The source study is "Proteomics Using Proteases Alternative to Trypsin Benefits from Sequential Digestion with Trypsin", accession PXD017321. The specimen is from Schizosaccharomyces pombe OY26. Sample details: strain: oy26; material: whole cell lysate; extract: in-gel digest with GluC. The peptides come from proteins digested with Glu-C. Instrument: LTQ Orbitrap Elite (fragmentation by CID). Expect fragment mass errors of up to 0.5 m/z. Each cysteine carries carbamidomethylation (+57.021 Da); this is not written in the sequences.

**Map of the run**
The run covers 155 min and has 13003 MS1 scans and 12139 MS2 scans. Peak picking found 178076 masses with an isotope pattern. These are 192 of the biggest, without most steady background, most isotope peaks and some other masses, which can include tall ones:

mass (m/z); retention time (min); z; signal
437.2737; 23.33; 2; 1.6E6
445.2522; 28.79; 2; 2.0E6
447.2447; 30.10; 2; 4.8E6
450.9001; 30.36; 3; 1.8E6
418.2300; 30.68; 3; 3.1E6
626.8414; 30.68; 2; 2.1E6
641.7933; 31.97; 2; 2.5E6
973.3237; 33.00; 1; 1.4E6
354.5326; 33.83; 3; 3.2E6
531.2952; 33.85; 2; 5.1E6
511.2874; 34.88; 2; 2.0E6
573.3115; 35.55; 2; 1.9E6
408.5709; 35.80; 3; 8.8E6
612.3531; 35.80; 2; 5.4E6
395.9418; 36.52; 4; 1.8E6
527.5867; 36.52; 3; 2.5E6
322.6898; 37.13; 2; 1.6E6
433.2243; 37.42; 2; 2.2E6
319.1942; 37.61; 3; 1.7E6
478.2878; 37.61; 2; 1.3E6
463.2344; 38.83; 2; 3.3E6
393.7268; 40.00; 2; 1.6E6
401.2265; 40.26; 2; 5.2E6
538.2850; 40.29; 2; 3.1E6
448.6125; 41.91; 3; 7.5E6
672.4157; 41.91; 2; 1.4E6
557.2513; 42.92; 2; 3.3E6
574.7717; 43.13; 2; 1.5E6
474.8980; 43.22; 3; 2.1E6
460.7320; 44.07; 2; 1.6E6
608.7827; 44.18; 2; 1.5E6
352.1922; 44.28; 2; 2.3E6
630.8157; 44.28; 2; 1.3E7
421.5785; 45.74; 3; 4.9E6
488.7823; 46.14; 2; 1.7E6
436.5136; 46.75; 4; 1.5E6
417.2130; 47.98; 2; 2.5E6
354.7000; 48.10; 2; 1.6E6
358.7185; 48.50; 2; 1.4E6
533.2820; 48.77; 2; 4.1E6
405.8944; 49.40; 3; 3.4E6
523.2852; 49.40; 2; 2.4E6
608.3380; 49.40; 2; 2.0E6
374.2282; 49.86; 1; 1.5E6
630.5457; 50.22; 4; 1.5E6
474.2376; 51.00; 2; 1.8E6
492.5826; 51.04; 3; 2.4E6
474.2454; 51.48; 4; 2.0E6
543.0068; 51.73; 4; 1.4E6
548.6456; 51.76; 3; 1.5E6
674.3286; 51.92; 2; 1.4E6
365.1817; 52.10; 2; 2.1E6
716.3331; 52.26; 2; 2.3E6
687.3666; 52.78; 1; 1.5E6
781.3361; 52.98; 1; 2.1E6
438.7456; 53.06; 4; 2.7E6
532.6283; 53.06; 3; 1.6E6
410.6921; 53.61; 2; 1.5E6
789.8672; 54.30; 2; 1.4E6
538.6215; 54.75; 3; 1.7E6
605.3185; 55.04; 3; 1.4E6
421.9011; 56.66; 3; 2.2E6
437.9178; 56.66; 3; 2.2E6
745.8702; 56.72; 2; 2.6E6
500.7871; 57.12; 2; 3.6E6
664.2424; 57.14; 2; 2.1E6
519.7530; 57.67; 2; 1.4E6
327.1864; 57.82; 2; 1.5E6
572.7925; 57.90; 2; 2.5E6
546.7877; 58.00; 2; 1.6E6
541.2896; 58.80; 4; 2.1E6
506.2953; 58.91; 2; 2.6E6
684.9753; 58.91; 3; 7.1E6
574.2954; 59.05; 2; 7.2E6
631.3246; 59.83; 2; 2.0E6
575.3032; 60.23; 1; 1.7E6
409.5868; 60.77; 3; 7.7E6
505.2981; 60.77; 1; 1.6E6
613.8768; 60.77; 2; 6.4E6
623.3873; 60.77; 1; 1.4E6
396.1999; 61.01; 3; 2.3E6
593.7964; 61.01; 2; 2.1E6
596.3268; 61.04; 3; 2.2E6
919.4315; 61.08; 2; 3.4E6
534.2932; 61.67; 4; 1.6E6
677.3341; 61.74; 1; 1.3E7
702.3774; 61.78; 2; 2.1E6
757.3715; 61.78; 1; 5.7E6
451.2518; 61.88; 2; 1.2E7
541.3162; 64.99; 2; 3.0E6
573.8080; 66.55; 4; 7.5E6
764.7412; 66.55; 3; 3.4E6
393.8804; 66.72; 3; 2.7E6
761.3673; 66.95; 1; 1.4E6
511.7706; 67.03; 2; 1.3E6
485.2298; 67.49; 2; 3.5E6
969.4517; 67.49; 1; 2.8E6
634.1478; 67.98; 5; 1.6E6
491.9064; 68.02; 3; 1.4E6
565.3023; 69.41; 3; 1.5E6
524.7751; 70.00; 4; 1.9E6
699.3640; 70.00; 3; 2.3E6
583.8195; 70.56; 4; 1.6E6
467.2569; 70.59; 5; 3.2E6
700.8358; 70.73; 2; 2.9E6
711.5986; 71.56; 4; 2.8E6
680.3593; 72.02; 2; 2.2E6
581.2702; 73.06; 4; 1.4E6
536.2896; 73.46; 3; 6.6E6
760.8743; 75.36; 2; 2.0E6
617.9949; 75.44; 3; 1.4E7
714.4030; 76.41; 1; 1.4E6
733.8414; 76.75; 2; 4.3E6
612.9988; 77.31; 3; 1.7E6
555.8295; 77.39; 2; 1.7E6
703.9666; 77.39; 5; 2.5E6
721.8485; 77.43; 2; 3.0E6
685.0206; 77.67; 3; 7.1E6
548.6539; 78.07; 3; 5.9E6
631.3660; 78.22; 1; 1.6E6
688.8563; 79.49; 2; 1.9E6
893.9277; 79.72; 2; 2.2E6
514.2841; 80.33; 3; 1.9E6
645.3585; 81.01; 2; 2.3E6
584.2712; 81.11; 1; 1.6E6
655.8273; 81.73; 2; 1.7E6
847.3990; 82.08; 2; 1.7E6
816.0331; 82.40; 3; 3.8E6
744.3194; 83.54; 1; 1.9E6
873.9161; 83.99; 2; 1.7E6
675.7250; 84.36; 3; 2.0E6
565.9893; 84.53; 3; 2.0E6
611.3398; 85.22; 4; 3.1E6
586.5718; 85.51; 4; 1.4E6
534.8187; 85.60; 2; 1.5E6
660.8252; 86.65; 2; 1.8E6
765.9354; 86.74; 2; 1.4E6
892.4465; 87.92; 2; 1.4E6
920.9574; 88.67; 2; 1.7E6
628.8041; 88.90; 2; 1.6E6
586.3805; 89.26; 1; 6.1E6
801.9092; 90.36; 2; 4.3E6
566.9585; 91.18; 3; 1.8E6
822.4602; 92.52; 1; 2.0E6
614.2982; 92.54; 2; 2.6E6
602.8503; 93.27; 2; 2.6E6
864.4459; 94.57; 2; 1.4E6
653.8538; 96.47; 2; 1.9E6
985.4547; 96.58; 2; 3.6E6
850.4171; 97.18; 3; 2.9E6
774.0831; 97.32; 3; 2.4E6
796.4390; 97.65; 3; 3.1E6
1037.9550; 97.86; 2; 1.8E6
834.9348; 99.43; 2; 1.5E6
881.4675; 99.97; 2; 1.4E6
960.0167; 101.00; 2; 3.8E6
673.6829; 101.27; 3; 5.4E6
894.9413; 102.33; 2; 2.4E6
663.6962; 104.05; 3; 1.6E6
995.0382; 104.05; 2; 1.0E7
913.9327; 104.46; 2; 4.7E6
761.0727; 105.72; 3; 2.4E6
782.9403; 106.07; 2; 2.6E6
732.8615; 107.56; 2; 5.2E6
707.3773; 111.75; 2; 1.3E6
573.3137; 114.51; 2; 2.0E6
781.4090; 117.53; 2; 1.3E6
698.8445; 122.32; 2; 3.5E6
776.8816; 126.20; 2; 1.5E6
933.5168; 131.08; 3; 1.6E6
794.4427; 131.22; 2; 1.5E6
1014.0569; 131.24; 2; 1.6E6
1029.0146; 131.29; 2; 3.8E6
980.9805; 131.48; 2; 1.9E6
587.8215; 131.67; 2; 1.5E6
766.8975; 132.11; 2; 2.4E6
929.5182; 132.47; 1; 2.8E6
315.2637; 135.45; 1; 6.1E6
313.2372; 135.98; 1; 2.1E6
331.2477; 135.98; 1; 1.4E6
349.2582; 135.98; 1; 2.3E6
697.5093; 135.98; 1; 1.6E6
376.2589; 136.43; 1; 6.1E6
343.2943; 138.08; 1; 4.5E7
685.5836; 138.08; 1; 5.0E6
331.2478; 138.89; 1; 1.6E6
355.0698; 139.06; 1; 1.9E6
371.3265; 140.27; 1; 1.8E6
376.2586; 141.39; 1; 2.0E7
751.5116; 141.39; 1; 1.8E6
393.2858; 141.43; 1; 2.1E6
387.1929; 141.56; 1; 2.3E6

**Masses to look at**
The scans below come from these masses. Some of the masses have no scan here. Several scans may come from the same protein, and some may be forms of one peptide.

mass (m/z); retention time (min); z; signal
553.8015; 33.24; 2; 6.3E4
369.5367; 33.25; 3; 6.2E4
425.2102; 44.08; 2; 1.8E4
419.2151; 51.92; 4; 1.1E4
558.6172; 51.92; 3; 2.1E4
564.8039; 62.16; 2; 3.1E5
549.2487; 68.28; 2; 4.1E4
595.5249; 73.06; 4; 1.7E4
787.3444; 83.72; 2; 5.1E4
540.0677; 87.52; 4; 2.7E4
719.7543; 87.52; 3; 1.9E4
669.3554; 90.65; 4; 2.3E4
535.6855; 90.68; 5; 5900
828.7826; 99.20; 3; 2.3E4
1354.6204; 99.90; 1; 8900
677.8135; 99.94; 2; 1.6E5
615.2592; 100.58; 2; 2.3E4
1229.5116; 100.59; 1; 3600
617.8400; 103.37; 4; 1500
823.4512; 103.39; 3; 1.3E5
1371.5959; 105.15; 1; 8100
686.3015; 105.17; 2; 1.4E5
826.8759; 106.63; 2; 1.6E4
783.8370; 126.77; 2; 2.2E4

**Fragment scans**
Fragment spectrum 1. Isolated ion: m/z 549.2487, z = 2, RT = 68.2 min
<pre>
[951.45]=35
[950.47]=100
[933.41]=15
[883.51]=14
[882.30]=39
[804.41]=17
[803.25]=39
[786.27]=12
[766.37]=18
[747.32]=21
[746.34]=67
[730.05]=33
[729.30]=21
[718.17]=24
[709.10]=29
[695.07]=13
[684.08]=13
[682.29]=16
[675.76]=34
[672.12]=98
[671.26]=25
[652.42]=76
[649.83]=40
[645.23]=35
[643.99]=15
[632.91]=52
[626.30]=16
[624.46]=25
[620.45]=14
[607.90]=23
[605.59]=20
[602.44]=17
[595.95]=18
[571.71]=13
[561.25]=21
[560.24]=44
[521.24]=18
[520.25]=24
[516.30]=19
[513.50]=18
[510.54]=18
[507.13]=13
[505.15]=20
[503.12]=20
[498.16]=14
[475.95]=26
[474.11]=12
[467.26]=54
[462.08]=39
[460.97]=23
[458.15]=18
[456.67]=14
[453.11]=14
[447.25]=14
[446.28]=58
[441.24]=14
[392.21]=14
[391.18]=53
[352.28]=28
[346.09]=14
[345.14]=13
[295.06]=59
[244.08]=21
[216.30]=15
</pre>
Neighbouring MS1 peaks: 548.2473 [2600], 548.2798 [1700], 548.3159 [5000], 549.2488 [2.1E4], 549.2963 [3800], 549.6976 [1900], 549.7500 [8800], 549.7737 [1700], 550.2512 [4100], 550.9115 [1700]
Proposed sequence: SKETNWGFE
Probability correct: 99%
From: 2-isopropylmalate synthase (leu3, O59736)
Peaks accounted for: 295.06 y2+; 352.28 y3+; 652.42 y5+; 882.30 y7+; 216.30 b2+; 345.14 b3+; 446.28 b4+; 560.24 b5+; 746.34 b6+; 803.25 b7+; 950.47 b8+; 520.25 y4-H2O+; 729.30 b6-NH3+; 786.27 b7-NH3+; 933.41 b8-NH3+; 447.25 b4+ isotope; 561.25 b5+ isotope; 747.32 b6+ isotope; 804.41 b7+ isotope; 951.45 b8+ isotope

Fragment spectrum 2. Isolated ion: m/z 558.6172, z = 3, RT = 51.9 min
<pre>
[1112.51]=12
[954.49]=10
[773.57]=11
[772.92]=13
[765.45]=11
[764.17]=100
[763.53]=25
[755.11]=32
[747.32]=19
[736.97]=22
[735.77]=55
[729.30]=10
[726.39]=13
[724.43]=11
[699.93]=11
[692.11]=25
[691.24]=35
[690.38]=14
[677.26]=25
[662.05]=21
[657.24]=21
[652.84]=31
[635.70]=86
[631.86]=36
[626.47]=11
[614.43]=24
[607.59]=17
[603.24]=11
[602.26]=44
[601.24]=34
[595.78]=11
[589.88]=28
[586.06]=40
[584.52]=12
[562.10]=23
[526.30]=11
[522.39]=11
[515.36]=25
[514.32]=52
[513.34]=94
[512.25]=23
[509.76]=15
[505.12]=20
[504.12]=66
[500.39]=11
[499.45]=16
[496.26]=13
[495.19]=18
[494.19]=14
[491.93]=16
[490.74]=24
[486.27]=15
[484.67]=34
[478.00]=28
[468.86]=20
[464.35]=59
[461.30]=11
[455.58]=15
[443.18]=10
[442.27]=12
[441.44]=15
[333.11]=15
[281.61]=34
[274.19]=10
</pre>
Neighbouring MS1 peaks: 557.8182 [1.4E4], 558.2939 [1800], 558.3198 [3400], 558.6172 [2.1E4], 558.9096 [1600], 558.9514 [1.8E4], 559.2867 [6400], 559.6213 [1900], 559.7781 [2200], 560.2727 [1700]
Proposed sequence: FGSIVKDYSDTKGKE
Probability correct: 99%
From: 2-isopropylmalate synthase (leu3, O59736)
Peaks accounted for: 333.11 y3+; 562.10 y5+; 281.61 y5++; 677.26 y6+; 464.35 y8++; 586.06 y10++; 635.70 y11++; 735.77 y13++; 504.12 b5+; 747.32 b7+; 499.45 b9++; 1112.51 b10+; 699.93 b13++; 509.76 y14+++ or b14+++; 505.12 b5+ isotope

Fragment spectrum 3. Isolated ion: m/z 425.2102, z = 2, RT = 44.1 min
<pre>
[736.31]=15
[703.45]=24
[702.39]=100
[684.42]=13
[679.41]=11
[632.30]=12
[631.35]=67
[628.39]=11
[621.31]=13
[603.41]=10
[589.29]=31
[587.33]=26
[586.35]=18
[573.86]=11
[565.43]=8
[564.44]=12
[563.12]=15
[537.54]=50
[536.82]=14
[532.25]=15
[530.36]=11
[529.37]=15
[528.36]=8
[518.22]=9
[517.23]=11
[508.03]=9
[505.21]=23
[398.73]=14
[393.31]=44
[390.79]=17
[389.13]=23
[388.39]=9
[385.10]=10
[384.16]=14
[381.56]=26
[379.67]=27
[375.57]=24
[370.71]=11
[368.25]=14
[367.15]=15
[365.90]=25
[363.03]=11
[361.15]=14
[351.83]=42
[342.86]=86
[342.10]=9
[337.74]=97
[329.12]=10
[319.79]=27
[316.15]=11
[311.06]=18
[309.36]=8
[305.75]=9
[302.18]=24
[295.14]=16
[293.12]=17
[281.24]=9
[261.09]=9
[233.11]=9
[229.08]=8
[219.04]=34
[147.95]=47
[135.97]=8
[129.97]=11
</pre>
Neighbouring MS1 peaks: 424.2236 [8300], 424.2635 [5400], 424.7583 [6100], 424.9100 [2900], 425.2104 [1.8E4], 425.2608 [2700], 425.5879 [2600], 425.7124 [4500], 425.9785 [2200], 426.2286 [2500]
Proposed sequence: no peptide assigned

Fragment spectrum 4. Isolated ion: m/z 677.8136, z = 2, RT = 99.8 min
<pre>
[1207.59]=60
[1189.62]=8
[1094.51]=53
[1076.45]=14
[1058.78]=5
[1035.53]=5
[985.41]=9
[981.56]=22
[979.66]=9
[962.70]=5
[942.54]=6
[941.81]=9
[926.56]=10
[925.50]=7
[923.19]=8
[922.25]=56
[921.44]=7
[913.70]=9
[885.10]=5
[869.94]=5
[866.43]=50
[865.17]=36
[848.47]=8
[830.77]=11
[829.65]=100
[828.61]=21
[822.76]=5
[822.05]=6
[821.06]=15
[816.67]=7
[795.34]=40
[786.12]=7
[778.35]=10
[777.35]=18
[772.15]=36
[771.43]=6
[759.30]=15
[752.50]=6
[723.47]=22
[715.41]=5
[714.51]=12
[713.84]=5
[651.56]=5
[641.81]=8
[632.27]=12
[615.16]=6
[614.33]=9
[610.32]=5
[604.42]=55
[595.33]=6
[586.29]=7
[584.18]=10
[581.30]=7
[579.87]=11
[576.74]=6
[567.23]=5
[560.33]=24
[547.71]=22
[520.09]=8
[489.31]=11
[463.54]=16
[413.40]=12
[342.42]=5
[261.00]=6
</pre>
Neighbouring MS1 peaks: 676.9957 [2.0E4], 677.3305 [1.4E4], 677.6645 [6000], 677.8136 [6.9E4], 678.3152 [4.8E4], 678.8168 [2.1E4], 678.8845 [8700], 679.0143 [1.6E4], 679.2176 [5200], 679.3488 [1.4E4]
Proposed sequence: MSTPNTYADLIE
Probability correct: 99%
From: 2-isopropylmalate synthase (leu3, O59736)
Peaks accounted for: 489.31 y4+; 560.33 y5+; 723.47 y6+; 1035.53 y9+; 632.27 b6+; 795.34 b7+; 866.43 b8+; 981.56 b9+; 1094.51 b10+; 1207.59 b11+; 921.44 y8-NH3+; 614.33 b6-H2O+; 777.35 b7-H2O+; 848.47 b8-H2O+; 1076.45 b10-H2O+; 1189.62 b11-H2O+

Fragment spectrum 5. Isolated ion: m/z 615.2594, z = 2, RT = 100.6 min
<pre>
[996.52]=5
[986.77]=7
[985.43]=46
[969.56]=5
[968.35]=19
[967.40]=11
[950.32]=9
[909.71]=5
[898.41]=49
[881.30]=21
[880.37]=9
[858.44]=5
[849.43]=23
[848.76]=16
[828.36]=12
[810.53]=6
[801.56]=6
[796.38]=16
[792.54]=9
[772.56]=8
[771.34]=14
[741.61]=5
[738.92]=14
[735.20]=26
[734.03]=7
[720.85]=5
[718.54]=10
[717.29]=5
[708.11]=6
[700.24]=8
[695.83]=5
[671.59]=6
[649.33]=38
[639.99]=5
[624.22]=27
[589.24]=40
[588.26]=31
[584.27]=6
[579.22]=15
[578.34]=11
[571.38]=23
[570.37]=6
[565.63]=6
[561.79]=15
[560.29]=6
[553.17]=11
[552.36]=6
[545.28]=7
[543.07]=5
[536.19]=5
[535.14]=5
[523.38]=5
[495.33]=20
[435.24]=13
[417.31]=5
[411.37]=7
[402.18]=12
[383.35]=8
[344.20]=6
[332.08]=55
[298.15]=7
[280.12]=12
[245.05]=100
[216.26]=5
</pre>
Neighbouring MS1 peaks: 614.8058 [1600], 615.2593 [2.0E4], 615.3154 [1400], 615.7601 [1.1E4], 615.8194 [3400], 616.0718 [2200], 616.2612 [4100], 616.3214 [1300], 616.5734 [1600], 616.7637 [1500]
Proposed sequence: TNWGFEYSPE
Probability correct: 99%
From: 2-isopropylmalate synthase (leu3, O59736)
Peaks accounted for: 245.05 y2+; 332.08 y3+; 495.33 y4+; 624.22 y5+; 771.34 y6+; 828.36 y7+; 402.18 b3+; 735.20 b6+; 898.41 b7+; 985.43 b8+; 588.26 b5-H2O+; 589.24 b5-NH3+; 717.29 b6-H2O+; 880.37 b7-H2O+; 881.30 b7-NH3+; 967.40 b8-H2O+; 968.35 b8-NH3+

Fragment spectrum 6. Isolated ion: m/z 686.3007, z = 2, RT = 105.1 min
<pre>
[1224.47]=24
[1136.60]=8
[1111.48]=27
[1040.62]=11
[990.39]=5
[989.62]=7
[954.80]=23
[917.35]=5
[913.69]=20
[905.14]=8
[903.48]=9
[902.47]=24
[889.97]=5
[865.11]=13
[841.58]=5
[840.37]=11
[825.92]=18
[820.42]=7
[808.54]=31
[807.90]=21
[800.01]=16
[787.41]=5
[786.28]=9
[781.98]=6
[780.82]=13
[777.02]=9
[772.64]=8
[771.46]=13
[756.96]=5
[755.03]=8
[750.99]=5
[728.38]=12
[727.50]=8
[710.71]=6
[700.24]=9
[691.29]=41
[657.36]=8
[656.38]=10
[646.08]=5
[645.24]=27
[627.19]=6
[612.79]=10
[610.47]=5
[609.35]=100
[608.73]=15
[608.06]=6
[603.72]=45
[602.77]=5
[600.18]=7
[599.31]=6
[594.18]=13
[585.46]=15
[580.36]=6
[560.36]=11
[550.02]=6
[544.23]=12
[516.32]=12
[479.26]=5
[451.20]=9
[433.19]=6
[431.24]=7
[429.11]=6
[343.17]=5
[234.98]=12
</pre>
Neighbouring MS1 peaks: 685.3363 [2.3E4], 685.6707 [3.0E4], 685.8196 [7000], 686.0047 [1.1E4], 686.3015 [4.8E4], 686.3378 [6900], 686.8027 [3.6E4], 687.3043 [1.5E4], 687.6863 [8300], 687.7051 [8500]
Proposed sequence: TFSDTEPDFALE
Probability correct: 90%
From: 2-isopropylmalate synthase (leu3, O59736)
Peaks accounted for: 479.26 y4+; 594.18 y5+; 691.29 y6+; 820.42 y7+; 451.20 b4+; 1111.48 b10+; 1224.47 b11+; 433.19 b4-H2O+

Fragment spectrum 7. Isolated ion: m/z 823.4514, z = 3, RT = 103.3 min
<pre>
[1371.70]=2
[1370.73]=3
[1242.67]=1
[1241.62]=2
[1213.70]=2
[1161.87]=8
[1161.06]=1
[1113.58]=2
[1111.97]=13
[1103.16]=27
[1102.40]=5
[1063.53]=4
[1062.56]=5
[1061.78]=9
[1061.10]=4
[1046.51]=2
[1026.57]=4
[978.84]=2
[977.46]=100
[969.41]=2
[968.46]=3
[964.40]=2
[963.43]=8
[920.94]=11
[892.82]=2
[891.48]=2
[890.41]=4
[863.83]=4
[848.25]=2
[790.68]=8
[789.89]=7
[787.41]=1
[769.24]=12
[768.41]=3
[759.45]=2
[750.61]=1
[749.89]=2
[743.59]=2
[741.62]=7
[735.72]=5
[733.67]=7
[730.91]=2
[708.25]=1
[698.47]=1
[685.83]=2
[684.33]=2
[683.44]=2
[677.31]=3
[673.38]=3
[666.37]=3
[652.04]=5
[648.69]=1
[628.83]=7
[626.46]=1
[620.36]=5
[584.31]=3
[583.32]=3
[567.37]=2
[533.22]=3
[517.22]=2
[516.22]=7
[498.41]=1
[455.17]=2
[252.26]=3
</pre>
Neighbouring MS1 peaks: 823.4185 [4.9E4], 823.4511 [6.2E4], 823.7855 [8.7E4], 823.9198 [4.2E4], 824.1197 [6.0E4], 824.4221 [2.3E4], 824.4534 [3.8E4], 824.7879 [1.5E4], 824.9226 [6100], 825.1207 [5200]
Proposed sequence: AVKGMWKPSAAQPIIFNLPATVE
Probability correct: 99%
From: 2-isopropylmalate synthase (leu3, O59736)
Peaks accounted for: 516.22 y5+; 890.41 y8+; 1213.70 y11+; 673.38 b6+; 789.89 b15++; 863.83 b16++; 920.94 b17++; 977.46 b18++; 1061.10 b20++; 1111.97 b21++; 517.22 y5+ isotope; 891.48 y8+ isotope

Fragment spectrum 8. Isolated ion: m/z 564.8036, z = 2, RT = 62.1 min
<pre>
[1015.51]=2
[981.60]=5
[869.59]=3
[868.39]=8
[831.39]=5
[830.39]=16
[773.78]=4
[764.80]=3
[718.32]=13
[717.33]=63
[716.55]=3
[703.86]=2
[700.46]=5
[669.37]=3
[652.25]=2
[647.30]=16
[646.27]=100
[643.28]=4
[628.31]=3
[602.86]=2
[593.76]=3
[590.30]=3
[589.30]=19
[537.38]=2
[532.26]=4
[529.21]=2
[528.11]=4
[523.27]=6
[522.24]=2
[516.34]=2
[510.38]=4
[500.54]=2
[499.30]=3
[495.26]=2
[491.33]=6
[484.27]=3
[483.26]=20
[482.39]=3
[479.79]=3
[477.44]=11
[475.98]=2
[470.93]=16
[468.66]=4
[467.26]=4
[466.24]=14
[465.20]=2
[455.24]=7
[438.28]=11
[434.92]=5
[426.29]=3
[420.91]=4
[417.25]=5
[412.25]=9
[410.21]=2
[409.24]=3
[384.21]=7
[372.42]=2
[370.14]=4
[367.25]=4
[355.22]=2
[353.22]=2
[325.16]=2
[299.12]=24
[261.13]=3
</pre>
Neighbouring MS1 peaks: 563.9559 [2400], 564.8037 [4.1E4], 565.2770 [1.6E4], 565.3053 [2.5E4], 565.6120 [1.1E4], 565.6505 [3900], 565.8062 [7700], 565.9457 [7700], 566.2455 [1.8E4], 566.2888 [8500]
Proposed sequence: LGQLAGGDRIE
Probability correct: 99%
From: 2-isopropylmalate synthase (leu3, O59736)
Peaks accounted for: 261.13 y2+; 417.25 y3+; 532.26 y4+; 589.30 y5+; 646.27 y6+; 717.33 y7+; 830.39 y8+; 1015.51 y10+; 299.12 b3+; 412.25 b4+; 483.26 b5+; 868.39 b9+; 981.60 b10+; 628.31 y6-H2O+; 470.93 y9-H2O++; 465.20 b5-H2O+; 466.24 b5-NH3+; 522.24 b6-H2O+; 523.27 b6-NH3+; 384.21 a4+; 455.24 a5+; 467.26 b5-NH3+ isotope; 484.27 b5+ isotope; 590.30 y5+ isotope; 647.30 y6+ isotope; 718.32 y7+ isotope; 831.39 y8+ isotope

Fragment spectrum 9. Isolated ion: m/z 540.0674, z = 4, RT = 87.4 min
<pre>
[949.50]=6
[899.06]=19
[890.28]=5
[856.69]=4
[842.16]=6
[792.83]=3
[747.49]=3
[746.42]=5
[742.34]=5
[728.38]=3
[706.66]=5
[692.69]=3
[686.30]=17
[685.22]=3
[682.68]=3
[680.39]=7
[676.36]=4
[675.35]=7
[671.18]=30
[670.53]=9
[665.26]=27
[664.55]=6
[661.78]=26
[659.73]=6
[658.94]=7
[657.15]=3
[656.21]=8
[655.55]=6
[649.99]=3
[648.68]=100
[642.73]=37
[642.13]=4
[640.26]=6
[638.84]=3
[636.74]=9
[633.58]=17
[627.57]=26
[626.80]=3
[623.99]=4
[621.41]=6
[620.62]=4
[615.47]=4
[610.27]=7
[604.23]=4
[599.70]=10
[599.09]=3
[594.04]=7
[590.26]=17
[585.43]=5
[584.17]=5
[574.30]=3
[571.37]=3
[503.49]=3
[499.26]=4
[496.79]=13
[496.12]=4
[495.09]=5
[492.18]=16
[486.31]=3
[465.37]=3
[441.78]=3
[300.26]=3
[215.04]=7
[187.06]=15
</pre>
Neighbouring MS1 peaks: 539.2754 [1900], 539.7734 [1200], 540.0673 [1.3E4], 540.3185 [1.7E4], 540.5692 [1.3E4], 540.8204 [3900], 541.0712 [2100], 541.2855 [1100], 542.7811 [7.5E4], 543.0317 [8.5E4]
Proposed sequence: TLDLAIKGSKIVTAATKNALE
Probability correct: 99%
From: 2-isopropylmalate synthase (leu3, O59736)
Peaks accounted for: 574.30 y5+; 675.35 y6+; 746.42 y7+; 648.68 y19+++; 686.30 y20+++; 215.04 b2+; 671.18 b13++; 728.38 y7-H2O+; 661.78 b13-H2O++; 187.06 a2+; 642.73 y19-H2O+++ or y19-NH3+++; 676.36 y6+ isotope; 747.49 y7+ isotope

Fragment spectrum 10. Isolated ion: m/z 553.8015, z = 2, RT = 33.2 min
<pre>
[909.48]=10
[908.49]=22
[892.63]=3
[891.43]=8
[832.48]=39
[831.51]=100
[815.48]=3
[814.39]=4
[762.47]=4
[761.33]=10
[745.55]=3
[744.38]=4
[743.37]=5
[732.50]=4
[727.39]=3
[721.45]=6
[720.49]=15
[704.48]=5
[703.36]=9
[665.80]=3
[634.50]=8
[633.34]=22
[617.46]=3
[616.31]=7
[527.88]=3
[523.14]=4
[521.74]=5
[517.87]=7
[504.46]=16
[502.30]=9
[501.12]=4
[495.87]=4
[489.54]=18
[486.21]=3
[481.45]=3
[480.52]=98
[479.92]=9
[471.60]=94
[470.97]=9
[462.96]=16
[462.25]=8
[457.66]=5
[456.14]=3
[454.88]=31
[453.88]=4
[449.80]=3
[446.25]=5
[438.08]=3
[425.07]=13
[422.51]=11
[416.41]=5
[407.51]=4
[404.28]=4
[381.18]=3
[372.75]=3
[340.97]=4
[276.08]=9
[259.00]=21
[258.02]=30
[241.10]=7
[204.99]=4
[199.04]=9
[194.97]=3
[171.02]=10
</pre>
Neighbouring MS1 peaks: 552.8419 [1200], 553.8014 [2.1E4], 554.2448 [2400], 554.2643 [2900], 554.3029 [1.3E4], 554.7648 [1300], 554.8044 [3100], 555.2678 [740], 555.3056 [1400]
Proposed sequence: VVFRNSKQE
Probability correct: 99%
From: 2-isopropylmalate synthase (leu3, O59736)
Peaks accounted for: 276.08 y2+; 404.28 y3+; 761.33 y6+; 381.18 y6++; 908.49 y7+; 454.88 y7++; 504.46 y8++; 199.04 b2+; 502.30 b4+; 616.31 b5+; 703.36 b6+; 831.51 b7+; 480.52 b8++; 743.37 y6-H2O+; 891.43 y7-NH3+; 814.39 b7-NH3+; 171.02 a2+; 617.46 b5+ isotope; 704.48 b6+ isotope; 762.47 y6+ isotope; 832.48 b7+ isotope; 892.63 y7-NH3+ isotope; 909.48 y7+ isotope

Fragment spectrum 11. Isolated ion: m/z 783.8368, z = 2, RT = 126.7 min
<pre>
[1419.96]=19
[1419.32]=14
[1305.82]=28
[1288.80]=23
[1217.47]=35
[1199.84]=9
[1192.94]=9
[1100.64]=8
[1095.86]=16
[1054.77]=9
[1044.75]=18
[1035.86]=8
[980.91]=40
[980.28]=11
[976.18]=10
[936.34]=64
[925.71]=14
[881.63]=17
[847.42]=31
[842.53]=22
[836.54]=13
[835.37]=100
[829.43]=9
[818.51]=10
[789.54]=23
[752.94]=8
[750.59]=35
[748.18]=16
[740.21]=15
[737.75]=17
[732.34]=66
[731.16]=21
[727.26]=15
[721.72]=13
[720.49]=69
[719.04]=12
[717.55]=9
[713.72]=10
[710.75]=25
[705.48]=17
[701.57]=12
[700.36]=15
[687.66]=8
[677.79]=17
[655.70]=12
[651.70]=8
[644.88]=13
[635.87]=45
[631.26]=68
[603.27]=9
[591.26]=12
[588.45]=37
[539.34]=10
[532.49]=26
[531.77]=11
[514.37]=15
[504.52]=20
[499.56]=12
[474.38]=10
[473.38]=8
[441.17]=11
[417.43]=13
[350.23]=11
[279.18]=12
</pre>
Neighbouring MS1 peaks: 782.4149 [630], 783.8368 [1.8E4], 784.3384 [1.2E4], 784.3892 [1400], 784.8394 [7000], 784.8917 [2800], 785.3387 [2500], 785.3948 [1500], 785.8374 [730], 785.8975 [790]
Proposed sequence: (ac)-AAMTDVTDPSSVAME
Probability correct: 99%
From: DNA-directed RNA polymerases I and III subunit RPAC2 (rpc19, Q09177)
Peaks accounted for: 279.18 y2+; 350.23 y3+; 720.49 y7+; 835.37 y8+; 936.34 y9+; 417.43 b4+; 532.49 b5+; 631.26 b6+; 732.34 b7+; 847.42 b8+; 1217.47 b12+; 1288.80 b13+; 514.37 b5-H2O+; 829.43 b8-H2O+; 1100.64 b11-H2O+; 603.27 a6+; 836.54 y8+ isotope

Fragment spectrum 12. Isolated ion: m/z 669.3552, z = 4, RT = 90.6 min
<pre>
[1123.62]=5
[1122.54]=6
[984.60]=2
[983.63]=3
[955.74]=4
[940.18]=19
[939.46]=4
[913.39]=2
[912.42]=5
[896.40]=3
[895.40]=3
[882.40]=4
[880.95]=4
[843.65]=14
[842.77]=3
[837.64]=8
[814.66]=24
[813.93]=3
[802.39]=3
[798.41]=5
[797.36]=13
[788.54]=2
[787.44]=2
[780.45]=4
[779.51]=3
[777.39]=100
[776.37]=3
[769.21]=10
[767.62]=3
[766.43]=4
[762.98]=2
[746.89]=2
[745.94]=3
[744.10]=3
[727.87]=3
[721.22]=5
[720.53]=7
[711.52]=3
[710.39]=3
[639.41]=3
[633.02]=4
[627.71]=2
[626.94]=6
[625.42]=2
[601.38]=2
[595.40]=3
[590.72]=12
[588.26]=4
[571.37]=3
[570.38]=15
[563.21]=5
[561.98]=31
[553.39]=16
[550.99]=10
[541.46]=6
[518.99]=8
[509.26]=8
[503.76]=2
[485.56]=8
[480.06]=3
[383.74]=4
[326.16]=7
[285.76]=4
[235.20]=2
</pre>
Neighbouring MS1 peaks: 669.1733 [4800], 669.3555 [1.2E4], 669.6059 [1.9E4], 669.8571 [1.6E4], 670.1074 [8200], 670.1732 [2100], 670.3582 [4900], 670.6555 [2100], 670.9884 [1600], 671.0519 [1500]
Proposed sequence: RKAVDPVWKVPYLPLDPHDVNSE
Probability correct: 99%
From: 2-isopropylmalate synthase (leu3, O59736)
Peaks accounted for: 235.20 y2+; 797.36 y7+; 912.42 y8+; 1122.54 y10+; 561.98 y10++; 570.38 b5+; 766.43 b7+; 590.72 b10++; 720.53 b12++; 777.39 b13++; 550.99 b14+++; 895.40 y8-NH3+; 553.39 b5-NH3+; 571.37 b5+ isotope; 798.41 y7+ isotope; 913.39 y8+ isotope; 1123.62 y10+ isotope

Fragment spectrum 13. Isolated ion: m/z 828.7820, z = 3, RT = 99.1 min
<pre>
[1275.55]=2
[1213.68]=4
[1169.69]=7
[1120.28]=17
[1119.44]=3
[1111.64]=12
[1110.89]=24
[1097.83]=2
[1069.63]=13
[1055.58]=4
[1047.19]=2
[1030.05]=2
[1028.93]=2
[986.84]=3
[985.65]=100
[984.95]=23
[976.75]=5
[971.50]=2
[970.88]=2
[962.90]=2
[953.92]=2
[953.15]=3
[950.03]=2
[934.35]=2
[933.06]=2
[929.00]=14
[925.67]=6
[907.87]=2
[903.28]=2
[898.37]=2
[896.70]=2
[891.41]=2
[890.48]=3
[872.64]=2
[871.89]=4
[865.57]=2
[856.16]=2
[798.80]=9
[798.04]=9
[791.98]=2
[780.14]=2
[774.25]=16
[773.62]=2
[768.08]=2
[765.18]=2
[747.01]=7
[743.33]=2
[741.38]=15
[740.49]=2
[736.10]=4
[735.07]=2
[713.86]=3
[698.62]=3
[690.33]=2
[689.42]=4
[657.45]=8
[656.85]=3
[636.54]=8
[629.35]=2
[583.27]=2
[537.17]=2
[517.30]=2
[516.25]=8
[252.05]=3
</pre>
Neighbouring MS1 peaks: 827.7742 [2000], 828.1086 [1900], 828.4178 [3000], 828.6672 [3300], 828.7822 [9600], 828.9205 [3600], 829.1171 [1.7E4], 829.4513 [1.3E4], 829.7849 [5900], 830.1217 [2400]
Against scan 7, the neutral mass is about 15.99 Da heavier. The peaks in common include scan 7's y5+, y8+ and y11+. Moved by the same mass, divided by the ion's charge: that scan's b6+ to 689.42, b15++ to 798.04.
Proposed sequence: AVKGM(ox)WKPSAAQPIIFNLPATVE
Probability correct: 90%
From: 2-isopropylmalate synthase (leu3, O59736)
Peaks accounted for: 516.25 y5+; 743.33 y7+; 890.48 y8+; 1213.68 y11+; 689.42 b6+; 636.54 b12++; 741.38 b14++; 798.04 b15++; 984.95 b18++; 657.45 b18+++; 1055.58 b10-NH3+; 1110.89 b21-H2O++; 517.30 y5+ isotope; 690.33 b6+ isotope

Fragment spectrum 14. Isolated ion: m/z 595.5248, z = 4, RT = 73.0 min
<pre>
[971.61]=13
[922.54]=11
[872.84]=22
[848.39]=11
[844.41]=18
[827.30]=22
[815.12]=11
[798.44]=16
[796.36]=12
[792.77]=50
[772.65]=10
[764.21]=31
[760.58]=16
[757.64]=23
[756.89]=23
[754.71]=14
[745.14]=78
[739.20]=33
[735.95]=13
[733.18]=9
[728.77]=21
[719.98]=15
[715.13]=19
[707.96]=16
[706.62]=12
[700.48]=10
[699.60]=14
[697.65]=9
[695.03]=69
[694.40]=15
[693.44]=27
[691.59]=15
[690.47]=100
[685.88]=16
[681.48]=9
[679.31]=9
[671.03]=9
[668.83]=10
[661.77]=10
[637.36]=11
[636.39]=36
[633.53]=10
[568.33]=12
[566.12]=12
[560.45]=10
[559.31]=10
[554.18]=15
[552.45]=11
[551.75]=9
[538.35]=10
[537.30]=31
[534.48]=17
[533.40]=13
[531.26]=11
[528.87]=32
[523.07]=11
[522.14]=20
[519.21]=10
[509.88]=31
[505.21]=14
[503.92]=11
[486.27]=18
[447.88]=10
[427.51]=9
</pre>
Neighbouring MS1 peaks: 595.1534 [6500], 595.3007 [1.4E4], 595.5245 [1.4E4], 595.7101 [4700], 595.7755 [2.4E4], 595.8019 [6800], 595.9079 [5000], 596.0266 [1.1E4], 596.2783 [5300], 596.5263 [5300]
Proposed sequence: unidentified

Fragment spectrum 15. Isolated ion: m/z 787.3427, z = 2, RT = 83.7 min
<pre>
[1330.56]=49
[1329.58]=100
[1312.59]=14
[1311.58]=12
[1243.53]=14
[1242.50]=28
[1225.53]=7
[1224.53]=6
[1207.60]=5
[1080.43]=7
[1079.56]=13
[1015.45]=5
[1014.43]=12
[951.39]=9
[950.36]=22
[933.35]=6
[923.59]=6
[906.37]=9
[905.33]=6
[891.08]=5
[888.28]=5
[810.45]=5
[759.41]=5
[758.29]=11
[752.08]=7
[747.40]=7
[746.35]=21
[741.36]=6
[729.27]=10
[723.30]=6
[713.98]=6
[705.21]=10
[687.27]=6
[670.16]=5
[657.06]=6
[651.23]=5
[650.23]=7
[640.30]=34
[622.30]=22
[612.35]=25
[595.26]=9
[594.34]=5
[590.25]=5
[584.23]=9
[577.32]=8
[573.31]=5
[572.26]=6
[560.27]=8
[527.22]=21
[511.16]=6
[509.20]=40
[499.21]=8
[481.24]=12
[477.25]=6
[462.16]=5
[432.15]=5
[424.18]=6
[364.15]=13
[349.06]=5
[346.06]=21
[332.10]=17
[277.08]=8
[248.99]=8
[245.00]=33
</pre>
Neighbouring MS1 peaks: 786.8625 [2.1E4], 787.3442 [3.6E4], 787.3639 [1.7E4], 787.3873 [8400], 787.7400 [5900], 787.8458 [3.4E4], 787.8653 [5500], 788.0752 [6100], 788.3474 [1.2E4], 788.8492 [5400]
Compared with scan 5, the neutral mass is about 344.17 Da heavier. Recurring here: that scan's y2+ and y3+. Moved by the same mass: scan 5's b3+ to 746.35 (b6+ here), b6+ to 1079.56 (b9+ here), b7+ to 1242.50 (b10+ here), b8+ to 1329.58 (b11+ here).
Proposed sequence: SKETNWGFEYSPE
Probability correct: 99%
From: 2-isopropylmalate synthase (leu3, O59736)
Peaks accounted for: 245.00 y2+; 332.10 y3+; 1014.43 y8+; 560.27 b5+; 746.35 b6+; 950.36 b8+; 1079.56 b9+; 1242.50 b10+; 1329.58 b11+; 477.25 y4-H2O+; 810.45 y7-H2O+; 729.27 b6-NH3+; 933.35 b8-NH3+; 1224.53 b10-H2O+; 1225.53 b10-NH3+; 1311.58 b11-H2O+; 1312.59 b11-NH3+; 747.40 b6+ isotope; 951.39 b8+ isotope; 1015.45 y8+ isotope; 1080.43 b9+ isotope; 1243.53 b10+ isotope; 1330.56 b11+ isotope

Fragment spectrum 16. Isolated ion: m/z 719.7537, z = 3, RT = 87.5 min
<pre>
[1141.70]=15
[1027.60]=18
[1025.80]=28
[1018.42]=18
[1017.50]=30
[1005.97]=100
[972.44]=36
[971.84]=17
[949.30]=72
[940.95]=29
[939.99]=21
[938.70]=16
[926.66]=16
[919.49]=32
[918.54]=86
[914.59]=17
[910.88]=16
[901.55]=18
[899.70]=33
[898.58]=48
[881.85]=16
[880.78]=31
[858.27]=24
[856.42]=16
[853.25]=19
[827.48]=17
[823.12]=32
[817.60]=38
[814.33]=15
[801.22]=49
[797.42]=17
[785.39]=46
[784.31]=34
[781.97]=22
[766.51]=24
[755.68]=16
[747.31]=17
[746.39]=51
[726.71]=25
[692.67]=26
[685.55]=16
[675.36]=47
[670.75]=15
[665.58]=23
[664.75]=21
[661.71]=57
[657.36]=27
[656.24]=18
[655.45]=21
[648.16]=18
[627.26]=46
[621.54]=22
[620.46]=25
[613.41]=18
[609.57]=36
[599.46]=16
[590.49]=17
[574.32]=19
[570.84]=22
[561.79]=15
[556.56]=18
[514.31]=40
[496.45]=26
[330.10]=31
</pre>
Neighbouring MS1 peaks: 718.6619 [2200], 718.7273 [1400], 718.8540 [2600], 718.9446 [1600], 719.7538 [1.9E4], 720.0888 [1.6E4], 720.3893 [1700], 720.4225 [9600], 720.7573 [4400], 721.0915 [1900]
The same neutral mass as scan 9, at another charge and at about the same time. Recurring here: scan 9's y5+, y6+ and y7+.
Proposed sequence: TLDLAIKGSKIVTAATKNALE
Probability correct: 99%
From: 2-isopropylmalate synthase (leu3, O59736)
Peaks accounted for: 574.32 y5+; 675.36 y6+; 746.39 y7+; 817.60 y8+; 918.54 y9+; 1017.50 y10+; 858.27 y17++; 914.59 y18++; 972.44 y19++; 330.10 b3+; 627.26 b6+; 1027.60 b10+; 570.84 b11++; 620.46 b12++; 856.42 b17++; 609.57 b18+++; 949.30 b19++; 1005.97 b20++; 657.36 y6-H2O+; 901.55 y9-NH3+; 514.31 b5+ or b10++; 747.31 y7+ isotope; 919.49 y9+ isotope; 1018.42 y10+ isotope

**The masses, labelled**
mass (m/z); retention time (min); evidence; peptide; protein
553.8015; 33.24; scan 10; VVFRNSKQE; leu3
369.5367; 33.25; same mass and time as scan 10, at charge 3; VVFRNSKQE; leu3
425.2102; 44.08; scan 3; unknown; -
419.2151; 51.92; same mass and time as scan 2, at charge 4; FGSIVKDYSDTKGKE; leu3
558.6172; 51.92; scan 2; FGSIVKDYSDTKGKE; leu3
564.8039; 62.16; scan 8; LGQLAGGDRIE; leu3
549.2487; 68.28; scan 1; SKETNWGFE; leu3
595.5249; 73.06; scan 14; unknown; -
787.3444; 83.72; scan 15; SKETNWGFEYSPE; leu3
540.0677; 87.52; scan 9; TLDLAIKGSKIVTAATKNALE; leu3
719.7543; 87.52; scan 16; TLDLAIKGSKIVTAATKNALE; leu3
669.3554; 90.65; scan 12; RKAVDPVWKVPYLPLDPHDVNSE; leu3
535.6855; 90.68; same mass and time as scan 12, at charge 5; RKAVDPVWKVPYLPLDPHDVNSE; leu3
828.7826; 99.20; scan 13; AVKGM(ox)WKPSAAQPIIFNLPATVE; leu3
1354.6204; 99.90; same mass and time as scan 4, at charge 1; MSTPNTYADLIE; leu3
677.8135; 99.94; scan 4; MSTPNTYADLIE; leu3
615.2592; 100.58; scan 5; TNWGFEYSPE; leu3
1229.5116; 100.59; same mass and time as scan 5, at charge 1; TNWGFEYSPE; leu3
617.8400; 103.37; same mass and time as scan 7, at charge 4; AVKGMWKPSAAQPIIFNLPATVE; leu3
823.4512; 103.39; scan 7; AVKGMWKPSAAQPIIFNLPATVE; leu3
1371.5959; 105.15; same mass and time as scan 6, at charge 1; TFSDTEPDFALE; leu3
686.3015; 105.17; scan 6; TFSDTEPDFALE; leu3
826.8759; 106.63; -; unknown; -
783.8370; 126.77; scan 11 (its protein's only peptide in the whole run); (ac)-AAMTDVTDPSSVAME; rpc19 (rests on one peptide)

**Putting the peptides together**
- Scans 1, 2, 4, 5, 6, 7, 8, 9, 10, 12, 13, 15 and 16: 11 peptides of 2-isopropylmalate synthase (leu3, O59736). These scans cover residues 153-207, 211-245, 276-286, 370-392 and 428-442 of its 584 residues.